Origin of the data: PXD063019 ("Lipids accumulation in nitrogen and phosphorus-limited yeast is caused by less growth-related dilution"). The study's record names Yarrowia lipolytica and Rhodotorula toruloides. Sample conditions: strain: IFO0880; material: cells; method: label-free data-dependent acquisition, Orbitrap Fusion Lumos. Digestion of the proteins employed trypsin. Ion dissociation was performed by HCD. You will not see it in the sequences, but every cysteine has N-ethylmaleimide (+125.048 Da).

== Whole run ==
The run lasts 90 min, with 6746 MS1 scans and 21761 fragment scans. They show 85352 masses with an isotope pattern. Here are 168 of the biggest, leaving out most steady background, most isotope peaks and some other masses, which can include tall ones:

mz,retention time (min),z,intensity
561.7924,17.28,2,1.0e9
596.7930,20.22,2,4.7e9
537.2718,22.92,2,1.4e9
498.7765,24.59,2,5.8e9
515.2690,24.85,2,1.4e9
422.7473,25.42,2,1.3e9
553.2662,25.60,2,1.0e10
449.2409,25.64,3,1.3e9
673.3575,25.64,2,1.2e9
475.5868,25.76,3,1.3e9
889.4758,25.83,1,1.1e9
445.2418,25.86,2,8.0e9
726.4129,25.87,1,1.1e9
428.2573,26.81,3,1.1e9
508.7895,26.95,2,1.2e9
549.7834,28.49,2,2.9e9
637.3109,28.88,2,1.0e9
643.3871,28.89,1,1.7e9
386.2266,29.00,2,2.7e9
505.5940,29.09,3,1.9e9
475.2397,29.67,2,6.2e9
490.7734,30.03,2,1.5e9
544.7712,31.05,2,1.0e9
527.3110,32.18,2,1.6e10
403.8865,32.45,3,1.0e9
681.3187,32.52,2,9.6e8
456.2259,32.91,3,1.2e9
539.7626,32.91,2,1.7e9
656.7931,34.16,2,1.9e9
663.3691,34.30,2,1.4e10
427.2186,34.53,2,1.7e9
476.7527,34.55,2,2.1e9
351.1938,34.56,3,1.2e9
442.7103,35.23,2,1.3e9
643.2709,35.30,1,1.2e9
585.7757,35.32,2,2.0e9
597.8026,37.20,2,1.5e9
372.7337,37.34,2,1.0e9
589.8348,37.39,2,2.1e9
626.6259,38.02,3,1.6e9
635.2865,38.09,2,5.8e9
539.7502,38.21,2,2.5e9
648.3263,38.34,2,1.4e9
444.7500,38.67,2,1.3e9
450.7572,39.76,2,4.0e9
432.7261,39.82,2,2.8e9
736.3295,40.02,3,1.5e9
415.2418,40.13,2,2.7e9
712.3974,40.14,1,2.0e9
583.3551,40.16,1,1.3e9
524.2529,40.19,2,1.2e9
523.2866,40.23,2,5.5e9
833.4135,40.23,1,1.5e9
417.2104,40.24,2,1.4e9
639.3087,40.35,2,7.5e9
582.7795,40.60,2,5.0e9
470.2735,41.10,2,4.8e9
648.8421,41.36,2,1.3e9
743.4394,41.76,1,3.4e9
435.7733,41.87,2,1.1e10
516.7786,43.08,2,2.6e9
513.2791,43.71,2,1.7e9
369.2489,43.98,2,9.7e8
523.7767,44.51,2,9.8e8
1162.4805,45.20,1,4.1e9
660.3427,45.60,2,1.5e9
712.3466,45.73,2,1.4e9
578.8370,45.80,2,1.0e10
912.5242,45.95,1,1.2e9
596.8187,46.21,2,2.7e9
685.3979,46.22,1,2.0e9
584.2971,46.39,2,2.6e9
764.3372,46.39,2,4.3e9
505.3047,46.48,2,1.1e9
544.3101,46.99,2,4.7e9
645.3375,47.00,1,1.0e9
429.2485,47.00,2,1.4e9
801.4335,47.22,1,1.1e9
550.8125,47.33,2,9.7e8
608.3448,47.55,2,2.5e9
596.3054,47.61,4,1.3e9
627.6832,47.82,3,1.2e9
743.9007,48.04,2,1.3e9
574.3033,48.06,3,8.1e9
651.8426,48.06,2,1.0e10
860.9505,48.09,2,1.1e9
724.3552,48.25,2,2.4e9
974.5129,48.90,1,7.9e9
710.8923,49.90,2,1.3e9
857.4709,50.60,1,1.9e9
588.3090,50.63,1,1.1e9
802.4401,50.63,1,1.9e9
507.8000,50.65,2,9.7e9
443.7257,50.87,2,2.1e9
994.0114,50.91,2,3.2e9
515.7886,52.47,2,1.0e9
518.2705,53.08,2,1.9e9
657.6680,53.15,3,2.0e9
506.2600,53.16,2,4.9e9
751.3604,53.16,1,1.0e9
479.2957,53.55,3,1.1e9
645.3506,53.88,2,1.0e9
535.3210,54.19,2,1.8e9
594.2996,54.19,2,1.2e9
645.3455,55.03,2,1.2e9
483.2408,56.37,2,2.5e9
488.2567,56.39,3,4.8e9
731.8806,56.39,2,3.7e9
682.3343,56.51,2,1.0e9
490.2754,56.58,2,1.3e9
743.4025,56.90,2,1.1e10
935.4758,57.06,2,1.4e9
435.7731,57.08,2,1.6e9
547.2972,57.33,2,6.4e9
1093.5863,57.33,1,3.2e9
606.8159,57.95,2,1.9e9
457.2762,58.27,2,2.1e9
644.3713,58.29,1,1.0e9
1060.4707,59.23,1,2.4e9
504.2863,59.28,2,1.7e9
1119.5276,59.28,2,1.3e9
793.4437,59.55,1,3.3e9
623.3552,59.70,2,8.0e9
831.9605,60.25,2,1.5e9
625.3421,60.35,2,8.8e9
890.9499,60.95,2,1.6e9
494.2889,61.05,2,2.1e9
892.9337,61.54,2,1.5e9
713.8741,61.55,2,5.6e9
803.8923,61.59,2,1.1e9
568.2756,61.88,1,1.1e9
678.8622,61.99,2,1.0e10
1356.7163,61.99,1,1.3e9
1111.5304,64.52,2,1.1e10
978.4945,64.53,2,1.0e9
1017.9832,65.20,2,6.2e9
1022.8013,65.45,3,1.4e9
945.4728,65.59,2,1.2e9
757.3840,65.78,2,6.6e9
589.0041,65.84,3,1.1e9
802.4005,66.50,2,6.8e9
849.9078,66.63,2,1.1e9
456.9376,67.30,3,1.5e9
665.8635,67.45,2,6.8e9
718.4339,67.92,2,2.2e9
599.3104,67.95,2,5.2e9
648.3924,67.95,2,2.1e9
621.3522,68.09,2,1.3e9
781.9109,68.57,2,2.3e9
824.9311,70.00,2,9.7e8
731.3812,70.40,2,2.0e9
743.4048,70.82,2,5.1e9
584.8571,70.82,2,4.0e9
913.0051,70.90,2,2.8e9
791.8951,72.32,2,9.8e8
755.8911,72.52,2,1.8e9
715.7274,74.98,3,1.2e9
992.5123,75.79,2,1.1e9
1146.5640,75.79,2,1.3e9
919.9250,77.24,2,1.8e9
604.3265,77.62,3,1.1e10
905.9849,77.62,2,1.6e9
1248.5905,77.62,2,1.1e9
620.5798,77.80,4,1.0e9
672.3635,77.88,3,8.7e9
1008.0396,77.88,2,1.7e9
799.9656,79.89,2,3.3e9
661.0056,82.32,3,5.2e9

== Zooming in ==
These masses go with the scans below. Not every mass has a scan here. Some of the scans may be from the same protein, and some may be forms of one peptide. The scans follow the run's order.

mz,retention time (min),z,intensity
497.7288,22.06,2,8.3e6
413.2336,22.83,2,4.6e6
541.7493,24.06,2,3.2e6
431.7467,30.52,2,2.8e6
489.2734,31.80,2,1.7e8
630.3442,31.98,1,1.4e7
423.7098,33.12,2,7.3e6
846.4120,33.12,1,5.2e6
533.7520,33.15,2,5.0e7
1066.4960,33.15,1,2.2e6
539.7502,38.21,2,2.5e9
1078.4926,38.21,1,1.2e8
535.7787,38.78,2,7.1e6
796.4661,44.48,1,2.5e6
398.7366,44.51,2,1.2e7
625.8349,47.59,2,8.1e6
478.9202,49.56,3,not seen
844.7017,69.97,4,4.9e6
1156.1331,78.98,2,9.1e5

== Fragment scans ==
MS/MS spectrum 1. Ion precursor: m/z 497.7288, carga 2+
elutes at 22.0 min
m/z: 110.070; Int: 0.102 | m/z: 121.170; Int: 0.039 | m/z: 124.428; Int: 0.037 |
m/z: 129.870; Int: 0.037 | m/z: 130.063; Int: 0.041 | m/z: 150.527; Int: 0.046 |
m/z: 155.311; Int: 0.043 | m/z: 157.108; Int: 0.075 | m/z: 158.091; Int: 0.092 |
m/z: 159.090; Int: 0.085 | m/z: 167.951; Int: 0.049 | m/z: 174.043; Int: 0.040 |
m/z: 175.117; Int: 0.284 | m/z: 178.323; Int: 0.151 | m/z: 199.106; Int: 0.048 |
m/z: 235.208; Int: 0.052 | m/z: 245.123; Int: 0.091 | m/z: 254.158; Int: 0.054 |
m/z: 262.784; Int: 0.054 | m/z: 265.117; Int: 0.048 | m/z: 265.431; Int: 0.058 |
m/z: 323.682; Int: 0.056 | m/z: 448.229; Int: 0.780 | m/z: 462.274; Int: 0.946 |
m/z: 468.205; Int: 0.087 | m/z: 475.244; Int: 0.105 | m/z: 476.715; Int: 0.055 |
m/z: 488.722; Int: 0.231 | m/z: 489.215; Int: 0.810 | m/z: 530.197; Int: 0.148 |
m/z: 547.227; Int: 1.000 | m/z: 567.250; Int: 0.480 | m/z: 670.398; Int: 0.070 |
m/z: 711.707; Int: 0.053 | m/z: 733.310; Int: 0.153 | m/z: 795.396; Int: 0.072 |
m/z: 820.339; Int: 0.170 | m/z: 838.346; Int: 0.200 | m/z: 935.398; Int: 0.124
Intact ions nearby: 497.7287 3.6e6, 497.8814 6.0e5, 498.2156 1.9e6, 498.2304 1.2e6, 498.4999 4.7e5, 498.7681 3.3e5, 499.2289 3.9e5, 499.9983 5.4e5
Leading candidate: RGSMDWSR - 95%
Source protein: Uncharacterized protein (FGENESH: predicted gene_14.248, A0A0K3CQ82)
Peak assignments: 175.117 y1, 448.229 y3, 838.346 y7, 547.227 b5, 733.310 b6, 820.339 b7, 157.108 y1-H2O, 158.091 y1-NH3, 245.123 y2-NH3, 530.197 b5-NH3, 265.117 b5-H2O++, 488.722 precursor-H2O++, 489.215 precursor-NH3++, 159.090 imm. W

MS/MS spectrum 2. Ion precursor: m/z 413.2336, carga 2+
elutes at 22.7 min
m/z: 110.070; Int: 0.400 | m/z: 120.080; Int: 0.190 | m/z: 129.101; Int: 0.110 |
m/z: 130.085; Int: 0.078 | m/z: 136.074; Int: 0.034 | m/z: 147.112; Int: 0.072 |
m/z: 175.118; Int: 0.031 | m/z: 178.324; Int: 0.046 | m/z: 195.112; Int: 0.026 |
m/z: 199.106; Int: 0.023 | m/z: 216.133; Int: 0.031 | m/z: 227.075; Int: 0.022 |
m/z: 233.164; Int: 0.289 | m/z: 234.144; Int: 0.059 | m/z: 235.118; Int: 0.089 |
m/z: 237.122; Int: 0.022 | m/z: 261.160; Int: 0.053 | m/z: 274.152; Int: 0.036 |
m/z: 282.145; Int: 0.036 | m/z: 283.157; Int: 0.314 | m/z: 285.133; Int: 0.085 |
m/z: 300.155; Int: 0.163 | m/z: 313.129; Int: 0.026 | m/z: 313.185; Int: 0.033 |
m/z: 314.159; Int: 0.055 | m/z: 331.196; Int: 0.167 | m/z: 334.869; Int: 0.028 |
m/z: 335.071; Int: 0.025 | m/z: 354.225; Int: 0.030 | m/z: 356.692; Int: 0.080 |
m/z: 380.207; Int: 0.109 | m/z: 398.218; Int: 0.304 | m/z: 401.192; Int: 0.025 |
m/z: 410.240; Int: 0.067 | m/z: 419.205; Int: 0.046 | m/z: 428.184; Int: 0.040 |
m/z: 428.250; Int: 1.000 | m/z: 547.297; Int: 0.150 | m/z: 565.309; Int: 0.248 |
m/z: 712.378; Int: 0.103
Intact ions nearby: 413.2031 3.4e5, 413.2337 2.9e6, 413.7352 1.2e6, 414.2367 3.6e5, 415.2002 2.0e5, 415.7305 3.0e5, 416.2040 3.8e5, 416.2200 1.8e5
Leading candidate: LFHPPSK - 99%
Source protein: U6 snRNA-associated Sm-like protein LSm1 (LSM1, A0A2T0AH12)
Peak assignments: 147.112 y1, 234.144 y2, 331.196 y3, 428.250 y4, 565.309 y5, 283.157 y5++, 712.378 y6, 356.692 y6++, 261.160 b2, 398.218 b3, 129.101 y1-H2O, 130.085 y1-NH3, 216.133 y2-H2O, 313.185 y3-H2O, 410.240 y4-H2O, 547.297 y5-H2O, 274.152 y5-H2O++, 380.207 b3-H2O, 233.164 a2, 195.112 internal PP, 235.118 internal HP, 282.145 internal PPS, 285.133 internal FH, 419.205 internal HPPS, 110.070 imm. H, 120.080 imm. F

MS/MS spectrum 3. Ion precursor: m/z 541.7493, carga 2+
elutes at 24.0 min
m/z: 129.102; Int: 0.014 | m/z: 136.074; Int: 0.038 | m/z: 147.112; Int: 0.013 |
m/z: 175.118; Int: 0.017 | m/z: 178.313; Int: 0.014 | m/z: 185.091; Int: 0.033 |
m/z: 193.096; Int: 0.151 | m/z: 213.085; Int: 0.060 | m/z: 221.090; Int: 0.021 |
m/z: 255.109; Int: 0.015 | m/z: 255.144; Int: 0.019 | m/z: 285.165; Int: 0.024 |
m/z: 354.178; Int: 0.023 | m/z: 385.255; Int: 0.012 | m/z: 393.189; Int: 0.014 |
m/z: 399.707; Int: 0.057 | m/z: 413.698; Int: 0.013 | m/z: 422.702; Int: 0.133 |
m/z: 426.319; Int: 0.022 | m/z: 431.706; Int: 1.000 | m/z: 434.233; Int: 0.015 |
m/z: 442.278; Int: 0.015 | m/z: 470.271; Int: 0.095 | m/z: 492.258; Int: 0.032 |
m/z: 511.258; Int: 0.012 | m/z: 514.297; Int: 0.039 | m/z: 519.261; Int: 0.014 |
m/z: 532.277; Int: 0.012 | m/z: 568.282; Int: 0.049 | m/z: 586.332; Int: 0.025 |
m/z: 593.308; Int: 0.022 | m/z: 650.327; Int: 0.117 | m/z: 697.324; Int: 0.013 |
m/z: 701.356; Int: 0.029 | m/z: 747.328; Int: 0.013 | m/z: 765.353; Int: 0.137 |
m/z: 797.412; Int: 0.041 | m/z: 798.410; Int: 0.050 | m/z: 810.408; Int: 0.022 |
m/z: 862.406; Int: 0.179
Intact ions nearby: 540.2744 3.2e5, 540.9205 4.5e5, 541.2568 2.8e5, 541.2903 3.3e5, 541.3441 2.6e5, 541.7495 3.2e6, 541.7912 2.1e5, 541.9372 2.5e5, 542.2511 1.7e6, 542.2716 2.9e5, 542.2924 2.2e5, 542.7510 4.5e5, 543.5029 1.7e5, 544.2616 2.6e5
Leading candidate: GYPDGTVM(+15.99)AR - 99%
Source protein: Ribose-5-phosphate isomerase (FGENESH: predicted gene_3.472, A0A0K3CC83)
Peak assignments: 175.118 y1, 393.189 y3, 492.258 y4, 593.308 y5, 650.327 y6, 765.353 y7, 862.406 y8, 431.706 y8++, 221.090 b2, 586.332 y6-CH4SO, 701.356 y7-CH4SO, 798.410 y8-CH4SO, 399.707 y8-CH4SO++, 422.702 y8-H2O++, 193.096 a2, 185.091 internal PD-CO, 213.085 internal PD, 136.074 imm. Y

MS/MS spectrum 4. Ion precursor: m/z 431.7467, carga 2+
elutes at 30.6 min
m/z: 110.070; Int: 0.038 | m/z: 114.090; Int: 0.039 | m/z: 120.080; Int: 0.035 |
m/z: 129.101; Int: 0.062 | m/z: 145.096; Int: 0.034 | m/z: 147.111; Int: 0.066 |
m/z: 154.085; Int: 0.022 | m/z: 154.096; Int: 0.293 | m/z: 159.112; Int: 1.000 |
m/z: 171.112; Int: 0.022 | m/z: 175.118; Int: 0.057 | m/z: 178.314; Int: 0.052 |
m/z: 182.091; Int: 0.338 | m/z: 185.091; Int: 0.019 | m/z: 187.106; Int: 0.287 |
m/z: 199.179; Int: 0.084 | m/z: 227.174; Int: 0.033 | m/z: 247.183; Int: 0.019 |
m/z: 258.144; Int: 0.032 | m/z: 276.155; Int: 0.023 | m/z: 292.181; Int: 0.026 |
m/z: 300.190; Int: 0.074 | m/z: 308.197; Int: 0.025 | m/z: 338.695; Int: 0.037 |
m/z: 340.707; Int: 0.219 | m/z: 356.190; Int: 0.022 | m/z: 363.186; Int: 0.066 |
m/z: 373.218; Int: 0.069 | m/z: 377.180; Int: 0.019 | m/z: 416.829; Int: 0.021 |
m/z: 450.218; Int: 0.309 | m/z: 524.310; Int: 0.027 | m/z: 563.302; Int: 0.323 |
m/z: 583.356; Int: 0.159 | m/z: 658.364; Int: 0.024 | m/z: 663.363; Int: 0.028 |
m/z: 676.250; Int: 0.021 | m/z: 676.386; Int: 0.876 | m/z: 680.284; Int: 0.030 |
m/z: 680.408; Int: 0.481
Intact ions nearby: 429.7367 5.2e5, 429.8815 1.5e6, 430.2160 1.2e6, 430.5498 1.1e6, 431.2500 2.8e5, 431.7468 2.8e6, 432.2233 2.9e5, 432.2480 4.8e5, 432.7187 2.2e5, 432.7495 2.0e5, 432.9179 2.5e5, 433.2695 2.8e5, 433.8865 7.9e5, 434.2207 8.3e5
Leading candidate: SVLLSSEK - 99%
Source protein: U6 snRNA-associated Sm-like protein LSm1 (LSM1, A0A2T0AH12)
Peak assignments: 147.111 y1, 276.155 y2, 363.186 y3, 450.218 y4, 563.302 y5, 676.386 y6, 338.695 y6++, 187.106 b2, 300.190 b3, 129.101 y1-H2O, 258.144 y2-H2O, 159.112 a2, 199.179 internal LL-CO, 227.174 internal LL

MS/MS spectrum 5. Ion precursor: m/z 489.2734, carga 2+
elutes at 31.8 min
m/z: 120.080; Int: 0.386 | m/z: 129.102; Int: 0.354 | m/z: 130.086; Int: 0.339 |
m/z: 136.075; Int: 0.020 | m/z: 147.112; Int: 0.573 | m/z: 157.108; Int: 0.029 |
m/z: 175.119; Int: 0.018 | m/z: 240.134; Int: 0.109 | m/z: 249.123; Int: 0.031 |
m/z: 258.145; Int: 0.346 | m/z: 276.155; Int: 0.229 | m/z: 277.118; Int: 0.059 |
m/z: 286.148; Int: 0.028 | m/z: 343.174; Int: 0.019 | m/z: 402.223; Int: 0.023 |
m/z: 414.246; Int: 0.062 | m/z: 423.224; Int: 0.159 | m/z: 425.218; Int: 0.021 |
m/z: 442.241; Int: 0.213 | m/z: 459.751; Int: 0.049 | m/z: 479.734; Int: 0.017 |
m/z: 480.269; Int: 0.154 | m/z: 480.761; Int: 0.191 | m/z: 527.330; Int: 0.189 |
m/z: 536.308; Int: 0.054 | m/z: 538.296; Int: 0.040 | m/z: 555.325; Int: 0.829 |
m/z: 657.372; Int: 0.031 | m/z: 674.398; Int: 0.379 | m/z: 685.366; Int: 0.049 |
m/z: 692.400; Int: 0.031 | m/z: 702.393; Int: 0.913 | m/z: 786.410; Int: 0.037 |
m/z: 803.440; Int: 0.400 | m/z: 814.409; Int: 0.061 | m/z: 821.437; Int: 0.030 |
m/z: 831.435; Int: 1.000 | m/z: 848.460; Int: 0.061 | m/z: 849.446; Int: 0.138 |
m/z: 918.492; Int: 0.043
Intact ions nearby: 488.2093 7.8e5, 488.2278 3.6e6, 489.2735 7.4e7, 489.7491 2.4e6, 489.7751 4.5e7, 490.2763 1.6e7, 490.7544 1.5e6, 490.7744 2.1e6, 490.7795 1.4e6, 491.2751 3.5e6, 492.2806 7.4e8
Leading candidate: REGVLFEK - 99%
Source protein: U6 snRNA-associated Sm-like protein LSm1 (LSM1, A0A2T0AH12)
Peak assignments: 147.112 y1, 276.155 y2, 423.224 y3, 536.308 y4, 692.400 y6, 821.437 y7, 286.148 b2, 343.174 b3, 442.241 b4, 555.325 b5, 702.393 b6, 831.435 b7, 129.102 y1-H2O, 130.086 y1-NH3, 258.145 y2-H2O, 402.223 y7-H2O++, 425.218 b4-NH3, 538.296 b5-NH3, 685.366 b6-NH3, 814.409 b7-NH3, 414.246 a4, 527.330 a5, 674.398 a6, 803.440 a7, 480.269 precursor-H2O++, 480.761 precursor-NH3++, 249.123 internal FE-CO, 277.118 internal FE, 120.080 imm. F

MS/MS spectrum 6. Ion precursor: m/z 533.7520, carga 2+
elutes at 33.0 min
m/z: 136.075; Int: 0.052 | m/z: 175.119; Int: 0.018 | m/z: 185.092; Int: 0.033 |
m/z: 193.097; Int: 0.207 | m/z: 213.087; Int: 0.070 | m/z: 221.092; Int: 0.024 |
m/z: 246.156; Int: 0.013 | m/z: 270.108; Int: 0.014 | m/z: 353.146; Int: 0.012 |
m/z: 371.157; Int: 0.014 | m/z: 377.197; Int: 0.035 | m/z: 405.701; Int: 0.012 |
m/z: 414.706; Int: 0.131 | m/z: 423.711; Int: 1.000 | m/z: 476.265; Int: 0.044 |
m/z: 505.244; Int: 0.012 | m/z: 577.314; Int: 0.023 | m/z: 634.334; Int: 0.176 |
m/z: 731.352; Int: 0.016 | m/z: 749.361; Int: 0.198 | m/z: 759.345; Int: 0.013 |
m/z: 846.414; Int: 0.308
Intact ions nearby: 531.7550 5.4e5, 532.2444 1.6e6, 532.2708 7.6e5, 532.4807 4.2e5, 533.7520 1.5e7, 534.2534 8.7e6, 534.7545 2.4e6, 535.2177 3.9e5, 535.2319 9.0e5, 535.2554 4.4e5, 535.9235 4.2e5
Relative to scan 3, this peptide measures about 15.99 Da lighter. Recurring here: scan 3's b2 and y1. Shifted by that mass: scan 3's y3 to 377.197, y4 to 476.265, y5 to 577.314, y6 to 634.334, y7 to 749.361.
Leading candidate: GYPDGTVMAR - 99%
Source protein: Ribose-5-phosphate isomerase (FGENESH: predicted gene_3.472, A0A0K3CC83)
Peak assignments: 175.119 y1, 246.156 y2, 377.197 y3, 476.265 y4, 577.314 y5, 634.334 y6, 749.361 y7, 846.414 y8, 423.711 y8++, 505.244 y9++, 221.092 b2, 731.352 y7-H2O, 414.706 y8-H2O++, 193.097 a2, 185.092 internal PD-CO, 213.087 internal PD, 270.108 internal PDG, 371.157 internal PDGT, 136.075 imm. Y

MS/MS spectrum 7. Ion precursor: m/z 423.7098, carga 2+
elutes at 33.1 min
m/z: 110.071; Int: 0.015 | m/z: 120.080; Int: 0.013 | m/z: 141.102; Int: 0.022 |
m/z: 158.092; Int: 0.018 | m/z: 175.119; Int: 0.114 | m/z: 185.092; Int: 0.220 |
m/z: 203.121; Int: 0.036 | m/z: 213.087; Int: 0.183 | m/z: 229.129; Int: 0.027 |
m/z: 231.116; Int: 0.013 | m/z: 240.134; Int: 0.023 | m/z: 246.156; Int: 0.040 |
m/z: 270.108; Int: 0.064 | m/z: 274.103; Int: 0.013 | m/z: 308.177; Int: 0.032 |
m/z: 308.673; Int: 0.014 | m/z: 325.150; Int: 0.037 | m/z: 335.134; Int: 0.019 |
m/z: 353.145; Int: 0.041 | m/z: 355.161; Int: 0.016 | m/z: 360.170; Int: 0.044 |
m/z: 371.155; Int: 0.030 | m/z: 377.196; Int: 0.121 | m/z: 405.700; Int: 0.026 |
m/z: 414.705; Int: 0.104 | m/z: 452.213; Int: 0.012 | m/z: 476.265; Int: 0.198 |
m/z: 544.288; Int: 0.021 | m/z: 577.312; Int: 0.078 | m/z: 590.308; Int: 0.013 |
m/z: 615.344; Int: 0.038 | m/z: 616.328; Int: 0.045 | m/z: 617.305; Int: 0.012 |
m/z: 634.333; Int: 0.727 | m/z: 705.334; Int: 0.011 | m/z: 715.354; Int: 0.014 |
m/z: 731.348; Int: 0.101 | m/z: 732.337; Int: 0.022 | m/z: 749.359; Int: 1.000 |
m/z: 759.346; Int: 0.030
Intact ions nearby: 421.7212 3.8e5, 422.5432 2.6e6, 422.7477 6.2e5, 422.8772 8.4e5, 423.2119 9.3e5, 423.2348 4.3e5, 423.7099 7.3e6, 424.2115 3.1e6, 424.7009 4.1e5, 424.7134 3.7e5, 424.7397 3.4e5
Relative to scan 6, this peptide measures about 220.08 Da lighter. The two peak together, so the shorter may have broken off the longer in the ion source. Recurring here: scan 6's y1, y2, y3, y4, y5, y6 and y7.
Leading candidate: PDGTVMAR - 99%
Source protein: Ribose-5-phosphate isomerase (FGENESH: predicted gene_3.472, A0A0K3CC83)
Peak assignments: 175.119 y1, 246.156 y2, 377.196 y3, 476.265 y4, 577.312 y5, 634.333 y6, 749.359 y7, 213.087 b2, 270.108 b3, 371.155 b4, 158.092 y1-NH3, 229.129 y2-NH3, 360.170 y3-NH3, 616.328 y6-H2O, 617.305 y6-NH3, 731.348 y7-H2O, 732.337 y7-NH3, 353.145 b4-H2O, 452.213 b5-H2O, 185.092 a2, 414.705 precursor-H2O++, 203.121 internal VM-CO, 231.116 internal VM, 274.103 internal DGT

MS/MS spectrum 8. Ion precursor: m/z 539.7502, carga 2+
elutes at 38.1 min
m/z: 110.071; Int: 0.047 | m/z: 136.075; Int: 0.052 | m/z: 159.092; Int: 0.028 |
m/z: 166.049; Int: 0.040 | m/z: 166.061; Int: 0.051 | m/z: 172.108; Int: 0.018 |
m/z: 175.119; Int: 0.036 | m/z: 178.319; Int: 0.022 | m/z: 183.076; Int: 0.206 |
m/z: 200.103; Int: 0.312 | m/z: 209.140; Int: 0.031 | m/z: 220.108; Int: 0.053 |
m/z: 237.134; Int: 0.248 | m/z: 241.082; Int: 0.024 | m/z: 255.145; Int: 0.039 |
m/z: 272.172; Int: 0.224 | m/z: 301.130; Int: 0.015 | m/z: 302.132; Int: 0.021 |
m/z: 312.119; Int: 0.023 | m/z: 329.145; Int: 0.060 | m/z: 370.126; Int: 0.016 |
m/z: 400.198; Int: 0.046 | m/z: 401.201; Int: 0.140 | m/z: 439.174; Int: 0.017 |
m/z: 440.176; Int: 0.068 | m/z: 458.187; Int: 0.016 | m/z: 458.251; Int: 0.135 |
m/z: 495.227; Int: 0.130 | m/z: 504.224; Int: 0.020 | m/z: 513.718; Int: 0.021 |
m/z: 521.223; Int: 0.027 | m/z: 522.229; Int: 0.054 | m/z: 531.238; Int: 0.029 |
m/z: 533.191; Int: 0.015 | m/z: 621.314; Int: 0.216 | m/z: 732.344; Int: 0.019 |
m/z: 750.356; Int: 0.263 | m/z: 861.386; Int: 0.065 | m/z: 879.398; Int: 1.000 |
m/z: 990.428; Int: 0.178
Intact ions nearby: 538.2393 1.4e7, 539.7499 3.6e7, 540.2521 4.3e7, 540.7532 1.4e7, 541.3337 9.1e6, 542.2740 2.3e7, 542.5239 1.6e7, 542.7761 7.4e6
Leading candidate: AQEEYWPR - 99%
Source protein: RHTO0S03e07624g1_1 (RHTO0S_03e07624g, A0A061AL15)
Peak assignments: 175.119 y1, 272.172 y2, 458.251 y3, 621.314 y4, 750.356 y5, 879.398 y6, 200.103 b2, 329.145 b3, 458.187 b4, 255.145 y2-NH3, 732.344 y5-H2O, 861.386 y6-H2O, 990.428 y7-NH3, 495.227 y7-H2O++, 183.076 b2-NH3, 312.119 b3-NH3, 440.176 b4-H2O, 172.108 a2, 531.238 precursor-NH3++, 136.075 imm. Y, 159.092 imm. W

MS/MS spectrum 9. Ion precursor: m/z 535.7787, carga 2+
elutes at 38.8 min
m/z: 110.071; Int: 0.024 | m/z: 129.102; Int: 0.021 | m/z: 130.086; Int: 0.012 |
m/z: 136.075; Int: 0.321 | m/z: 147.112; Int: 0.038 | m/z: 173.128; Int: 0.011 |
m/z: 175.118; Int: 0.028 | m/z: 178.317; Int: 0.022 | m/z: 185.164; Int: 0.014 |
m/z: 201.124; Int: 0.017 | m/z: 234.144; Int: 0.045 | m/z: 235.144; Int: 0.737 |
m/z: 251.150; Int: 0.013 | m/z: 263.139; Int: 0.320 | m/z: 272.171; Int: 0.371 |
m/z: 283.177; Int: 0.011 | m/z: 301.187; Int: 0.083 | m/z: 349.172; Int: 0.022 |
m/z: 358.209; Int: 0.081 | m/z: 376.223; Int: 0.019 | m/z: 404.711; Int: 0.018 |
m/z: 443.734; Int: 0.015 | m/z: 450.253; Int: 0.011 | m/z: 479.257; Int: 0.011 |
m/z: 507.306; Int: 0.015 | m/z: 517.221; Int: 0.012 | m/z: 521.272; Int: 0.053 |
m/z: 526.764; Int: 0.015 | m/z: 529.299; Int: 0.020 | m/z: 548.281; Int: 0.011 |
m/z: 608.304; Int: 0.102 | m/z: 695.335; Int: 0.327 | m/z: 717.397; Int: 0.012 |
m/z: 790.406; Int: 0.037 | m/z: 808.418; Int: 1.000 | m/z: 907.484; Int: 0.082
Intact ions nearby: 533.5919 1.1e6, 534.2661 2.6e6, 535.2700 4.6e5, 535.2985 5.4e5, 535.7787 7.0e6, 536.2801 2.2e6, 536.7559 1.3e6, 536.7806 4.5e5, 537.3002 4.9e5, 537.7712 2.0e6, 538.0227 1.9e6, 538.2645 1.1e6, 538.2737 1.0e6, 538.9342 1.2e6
Leading candidate: YVLSSYGPGK - 99%
Source protein: C3H1-type domain-containing protein (FGENESH: predicted gene_8.367, A0A0K3CN95)
Peak assignments: 147.112 y1, 301.187 y3, 358.209 y4, 521.272 y5, 608.304 y6, 695.335 y7, 808.418 y8, 404.711 y8++, 907.484 y9, 263.139 b2, 376.223 b3, 129.102 y1-H2O, 130.086 y1-NH3, 283.177 y3-H2O, 790.406 y8-H2O, 235.144 a2, 173.128 internal LS-CO, 201.124 internal LS, 136.075 imm. Y

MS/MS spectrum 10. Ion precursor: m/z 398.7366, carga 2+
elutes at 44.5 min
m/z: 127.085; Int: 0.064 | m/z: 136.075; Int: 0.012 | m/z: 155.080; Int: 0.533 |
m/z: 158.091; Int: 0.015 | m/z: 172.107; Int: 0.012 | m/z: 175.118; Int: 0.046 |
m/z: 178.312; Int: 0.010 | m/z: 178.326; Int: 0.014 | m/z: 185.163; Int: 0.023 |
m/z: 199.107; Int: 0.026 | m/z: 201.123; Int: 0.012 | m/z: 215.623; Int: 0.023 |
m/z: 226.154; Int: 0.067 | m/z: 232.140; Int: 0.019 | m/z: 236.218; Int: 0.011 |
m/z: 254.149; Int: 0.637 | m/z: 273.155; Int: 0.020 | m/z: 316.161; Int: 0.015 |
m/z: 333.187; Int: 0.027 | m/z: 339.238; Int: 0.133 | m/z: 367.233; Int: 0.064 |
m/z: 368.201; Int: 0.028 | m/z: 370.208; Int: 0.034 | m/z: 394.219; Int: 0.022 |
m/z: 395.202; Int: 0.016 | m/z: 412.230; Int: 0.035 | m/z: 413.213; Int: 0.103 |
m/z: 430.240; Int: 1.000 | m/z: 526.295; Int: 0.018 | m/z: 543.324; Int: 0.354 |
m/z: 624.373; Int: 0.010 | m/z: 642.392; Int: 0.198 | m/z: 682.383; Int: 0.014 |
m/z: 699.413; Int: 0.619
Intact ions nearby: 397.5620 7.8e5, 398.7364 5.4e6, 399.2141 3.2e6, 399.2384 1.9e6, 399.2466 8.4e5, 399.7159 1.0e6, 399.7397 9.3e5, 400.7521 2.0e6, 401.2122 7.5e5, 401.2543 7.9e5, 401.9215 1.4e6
Leading candidate: PGVIPTGR - 99%
Source protein: Ribose-5-phosphate isomerase (FGENESH: predicted gene_3.472, A0A0K3CC83)
Peak assignments: 175.118 y1, 232.140 y2, 333.187 y3, 430.240 y4, 215.623 y4++, 543.324 y5, 642.392 y6, 699.413 y7, 155.080 b2, 254.149 b3, 367.233 b4, 158.091 y1-NH3, 316.161 y3-NH3, 412.230 y4-H2O, 413.213 y4-NH3, 526.295 y5-NH3, 682.383 y7-NH3, 127.085 a2, 226.154 a3, 339.238 a4, 199.107 internal PT

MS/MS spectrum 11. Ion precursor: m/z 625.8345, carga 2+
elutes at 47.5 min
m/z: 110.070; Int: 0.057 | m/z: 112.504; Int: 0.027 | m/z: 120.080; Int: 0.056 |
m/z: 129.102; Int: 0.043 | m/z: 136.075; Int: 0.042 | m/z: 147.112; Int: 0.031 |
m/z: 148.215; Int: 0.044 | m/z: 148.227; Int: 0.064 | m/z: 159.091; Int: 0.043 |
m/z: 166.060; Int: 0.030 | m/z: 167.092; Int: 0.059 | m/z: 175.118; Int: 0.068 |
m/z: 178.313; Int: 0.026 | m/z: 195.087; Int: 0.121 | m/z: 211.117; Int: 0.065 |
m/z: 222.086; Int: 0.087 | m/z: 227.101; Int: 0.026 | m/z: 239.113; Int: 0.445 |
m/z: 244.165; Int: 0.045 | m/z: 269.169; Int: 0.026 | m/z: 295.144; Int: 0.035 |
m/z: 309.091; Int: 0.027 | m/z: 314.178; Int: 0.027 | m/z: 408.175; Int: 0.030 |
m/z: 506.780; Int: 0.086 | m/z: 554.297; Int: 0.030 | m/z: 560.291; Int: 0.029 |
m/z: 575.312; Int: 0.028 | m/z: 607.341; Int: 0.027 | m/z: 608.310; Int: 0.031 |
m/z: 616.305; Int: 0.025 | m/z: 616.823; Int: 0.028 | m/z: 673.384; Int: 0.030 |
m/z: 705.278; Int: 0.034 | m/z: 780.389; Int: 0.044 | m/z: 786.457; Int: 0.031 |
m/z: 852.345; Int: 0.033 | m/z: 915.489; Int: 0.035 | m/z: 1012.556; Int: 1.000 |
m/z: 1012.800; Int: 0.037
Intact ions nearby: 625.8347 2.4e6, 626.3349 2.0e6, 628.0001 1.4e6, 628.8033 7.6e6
Leading candidate: THPELLWAQR - 99%
Source protein: RHTO0S03e07624g1_1 (RHTO0S_03e07624g, A0A061AL15)
Peak assignments: 175.118 y1, 560.291 y4, 786.457 y6, 1012.556 y8, 506.780 y8++, 575.312 y9++, 239.113 b2, 211.117 a2, 616.823 precursor-H2O++, 227.101 internal PE, 110.070 imm. H, 159.091 imm. W

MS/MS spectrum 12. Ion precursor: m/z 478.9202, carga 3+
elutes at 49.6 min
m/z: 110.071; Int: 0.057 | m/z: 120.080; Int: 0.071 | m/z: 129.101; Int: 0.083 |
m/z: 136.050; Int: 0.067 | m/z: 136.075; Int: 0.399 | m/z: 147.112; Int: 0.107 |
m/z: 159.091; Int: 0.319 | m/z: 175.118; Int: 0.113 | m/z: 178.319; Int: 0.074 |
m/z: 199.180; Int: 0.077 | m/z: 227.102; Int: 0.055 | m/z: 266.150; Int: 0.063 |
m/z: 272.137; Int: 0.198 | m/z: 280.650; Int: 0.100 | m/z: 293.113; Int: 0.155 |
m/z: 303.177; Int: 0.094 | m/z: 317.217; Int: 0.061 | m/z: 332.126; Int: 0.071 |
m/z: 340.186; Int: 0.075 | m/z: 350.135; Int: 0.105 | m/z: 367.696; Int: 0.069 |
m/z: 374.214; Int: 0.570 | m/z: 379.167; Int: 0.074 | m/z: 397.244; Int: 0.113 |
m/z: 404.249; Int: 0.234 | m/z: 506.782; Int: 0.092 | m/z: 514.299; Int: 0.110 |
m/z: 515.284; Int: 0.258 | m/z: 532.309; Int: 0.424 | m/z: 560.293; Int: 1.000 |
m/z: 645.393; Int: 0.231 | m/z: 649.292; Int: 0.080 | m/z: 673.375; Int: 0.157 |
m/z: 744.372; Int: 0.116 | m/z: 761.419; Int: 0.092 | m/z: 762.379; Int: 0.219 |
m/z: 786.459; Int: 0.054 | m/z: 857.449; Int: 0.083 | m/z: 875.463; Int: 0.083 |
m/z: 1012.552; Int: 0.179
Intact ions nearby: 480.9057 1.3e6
Compared with scan 11, the neutral mass is about 184.08 Da heavier. Shared peaks include that scan's y1, y4, y6, y8 and y8++.
Leading candidate: APTH(+15.99)PELLWAQR - 60% or AP(+15.99)THPELLWAQR - 10% or none of these - 30%
Source protein: RHTO0S03e07624g1_1 (RHTO0S_03e07624g, A0A061AL15), if the peptide is right
Peak assignments for the first candidate: 175.118 y1, 303.177 y2, 374.214 y3, 560.293 y4, 280.650 y4++, 673.375 y5, 786.459 y6, 1012.552 y8, 506.782 y8++, 649.292 b6, 762.379 b7, 875.463 b8, 272.137 y4-NH3++, 744.372 b7-H2O, 857.449 b8-H2O, 227.102 internal PE, 340.186 internal PEL, 110.071 imm. H, 159.091 imm. W

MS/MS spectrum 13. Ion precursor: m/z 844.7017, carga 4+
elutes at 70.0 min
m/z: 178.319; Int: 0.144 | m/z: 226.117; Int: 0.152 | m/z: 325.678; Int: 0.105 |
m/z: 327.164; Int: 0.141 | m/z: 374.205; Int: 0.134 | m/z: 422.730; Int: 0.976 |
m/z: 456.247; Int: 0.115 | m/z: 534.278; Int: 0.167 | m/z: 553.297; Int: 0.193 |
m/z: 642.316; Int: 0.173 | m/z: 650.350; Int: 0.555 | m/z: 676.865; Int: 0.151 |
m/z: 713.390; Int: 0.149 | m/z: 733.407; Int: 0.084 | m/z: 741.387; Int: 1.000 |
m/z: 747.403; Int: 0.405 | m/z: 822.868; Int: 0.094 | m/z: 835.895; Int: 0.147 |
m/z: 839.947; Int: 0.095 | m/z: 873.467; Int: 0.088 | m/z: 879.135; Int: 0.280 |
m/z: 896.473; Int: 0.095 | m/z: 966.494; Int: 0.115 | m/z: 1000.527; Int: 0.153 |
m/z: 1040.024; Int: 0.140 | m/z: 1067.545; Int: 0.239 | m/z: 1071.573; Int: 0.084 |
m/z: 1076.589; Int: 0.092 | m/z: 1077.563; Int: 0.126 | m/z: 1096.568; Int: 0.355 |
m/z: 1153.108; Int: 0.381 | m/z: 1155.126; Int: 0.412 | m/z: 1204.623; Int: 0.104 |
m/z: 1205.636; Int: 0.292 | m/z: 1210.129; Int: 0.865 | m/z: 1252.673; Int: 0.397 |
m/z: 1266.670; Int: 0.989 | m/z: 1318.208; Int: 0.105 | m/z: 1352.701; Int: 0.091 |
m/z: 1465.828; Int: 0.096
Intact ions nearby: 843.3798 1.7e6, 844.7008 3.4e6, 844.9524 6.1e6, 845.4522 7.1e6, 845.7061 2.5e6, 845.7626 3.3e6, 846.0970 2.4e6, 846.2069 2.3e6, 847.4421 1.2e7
Leading candidate: TRDTPAVPQTPLVSQSDRELLNLPPPPPPDK - 99%
Source protein: Uncharacterized protein (FGENESH: predicted gene_14.248, A0A0K3CQ82)
Peak assignments: 456.247 y4, 553.297 y5, 650.350 y6, 325.678 y6++, 747.403 y7, 374.205 y7++, 422.730 y8++, 1071.573 y10, 1000.527 y18++, 1155.126 y21++, 1318.208 y24++, 879.135 y24+++, 642.316 b6, 741.387 b7, 966.494 b9, 1067.545 b10, 534.278 b10++, 839.947 b16++, 1040.024 b19++, 1096.568 b20++, 1153.108 b21++, 1210.129 b22++, 1266.670 b23++, 713.390 a7, 226.117 internal PQ, 327.164 internal PQT

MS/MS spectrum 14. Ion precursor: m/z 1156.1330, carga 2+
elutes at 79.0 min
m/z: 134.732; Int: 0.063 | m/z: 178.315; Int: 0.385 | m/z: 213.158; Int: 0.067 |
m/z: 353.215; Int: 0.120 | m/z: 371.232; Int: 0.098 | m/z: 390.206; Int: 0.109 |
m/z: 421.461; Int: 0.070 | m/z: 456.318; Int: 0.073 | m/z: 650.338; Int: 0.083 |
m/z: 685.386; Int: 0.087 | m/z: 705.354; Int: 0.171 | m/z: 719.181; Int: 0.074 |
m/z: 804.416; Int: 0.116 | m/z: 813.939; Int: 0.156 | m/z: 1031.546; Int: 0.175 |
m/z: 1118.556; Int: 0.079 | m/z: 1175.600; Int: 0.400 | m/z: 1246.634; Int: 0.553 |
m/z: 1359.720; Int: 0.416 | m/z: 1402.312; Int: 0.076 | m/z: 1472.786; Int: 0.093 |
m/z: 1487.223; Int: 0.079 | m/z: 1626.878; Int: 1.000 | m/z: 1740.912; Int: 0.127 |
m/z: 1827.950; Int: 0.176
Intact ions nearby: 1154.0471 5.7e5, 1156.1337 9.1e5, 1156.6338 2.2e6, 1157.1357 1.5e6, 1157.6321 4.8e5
Leading candidate: VLASISNPGLLAGSGGLVTDVSQR - 99%
Source protein: Fungal specific transcription factor domain-domain containing protein (FGENESH: predicted gene_11.131, A0A0K3CJF2)
Peak assignments: 390.206 y3, 705.354 y6, 804.416 y7, 1031.546 y10, 1175.600 y12, 1246.634 y13, 1359.720 y14, 1472.786 y15, 1626.878 y17, 813.939 y17++, 1740.912 y18, 1827.950 y19, 213.158 b2, 371.232 b4, 685.386 b7, 353.215 b4-H2O

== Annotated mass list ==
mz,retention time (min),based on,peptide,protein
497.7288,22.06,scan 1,RGSMDWSR,Uncharacterized protein (A0A0K3CQ82)
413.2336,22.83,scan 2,LFHPPSK,LSM1
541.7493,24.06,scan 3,GYPDGTVM(+15.99)AR,Ribose-5-phosphate isomerase (A0A0K3CC83)
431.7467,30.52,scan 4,SVLLSSEK,LSM1
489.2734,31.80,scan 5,REGVLFEK,LSM1
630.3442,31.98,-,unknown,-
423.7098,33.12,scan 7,PDGTVMAR,Ribose-5-phosphate isomerase (A0A0K3CC83)
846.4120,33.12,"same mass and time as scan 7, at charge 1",PDGTVMAR,Ribose-5-phosphate isomerase (A0A0K3CC83)
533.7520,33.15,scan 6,GYPDGTVMAR,Ribose-5-phosphate isomerase (A0A0K3CC83)
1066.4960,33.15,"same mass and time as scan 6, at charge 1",GYPDGTVMAR,Ribose-5-phosphate isomerase (A0A0K3CC83)
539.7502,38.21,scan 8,AQEEYWPR,RHTO0S03e07624g1_1 (A0A061AL15)
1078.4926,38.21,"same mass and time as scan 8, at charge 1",AQEEYWPR,RHTO0S03e07624g1_1 (A0A061AL15)
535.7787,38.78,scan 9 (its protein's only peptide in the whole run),YVLSSYGPGK,C3H1-type domain-containing protein (A0A0K3CN95) (rests on one peptide)
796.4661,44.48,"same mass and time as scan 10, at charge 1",PGVIPTGR,Ribose-5-phosphate isomerase (A0A0K3CC83)
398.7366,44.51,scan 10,PGVIPTGR,Ribose-5-phosphate isomerase (A0A0K3CC83)
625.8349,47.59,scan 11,THPELLWAQR,RHTO0S03e07624g1_1 (A0A061AL15)
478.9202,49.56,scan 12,APTH(+15.99)PELLWAQR (uncertain),"RHTO0S03e07624g1_1 (A0A061AL15), if the peptide is right"
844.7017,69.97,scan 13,TRDTPAVPQTPLVSQSDRELLNLPPPPPPDK,Uncharacterized protein (A0A0K3CQ82)
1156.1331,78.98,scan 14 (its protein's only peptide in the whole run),VLASISNPGLLAGSGGLVTDVSQR,Fungal specific transcription factor domain-domain containing protein (A0A0K3CJF2) (rests on one peptide)

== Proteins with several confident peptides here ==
- Scans 1 and 13: 2 peptides of Uncharacterized protein (FGENESH: predicted gene_14.248, A0A0K3CQ82). These scans cover residues 28-58 and 87-94 of its 607 residues.
- Scans 2, 4 and 5: 3 peptides of U6 snRNA-associated Sm-like protein LSm1 (LSM1, A0A2T0AH12). These scans cover residues 55-61, 105-112 and 122-129 of its 142 residues.
- Scans 3, 6, 7 and 10: 3 peptides of Ribose-5-phosphate isomerase (FGENESH: predicted gene_3.472, A0A0K3CC83). These scans cover residues 60-67 and 302-311 of its 335 residues.
- Scans 8 and 11: 2 peptides of RHTO0S03e07624g1_1 (RHTO0S_03e07624g, A0A061AL15). These scans cover residues 4-13 and 100-107 of its 240 residues. Scan 12 may belong here too.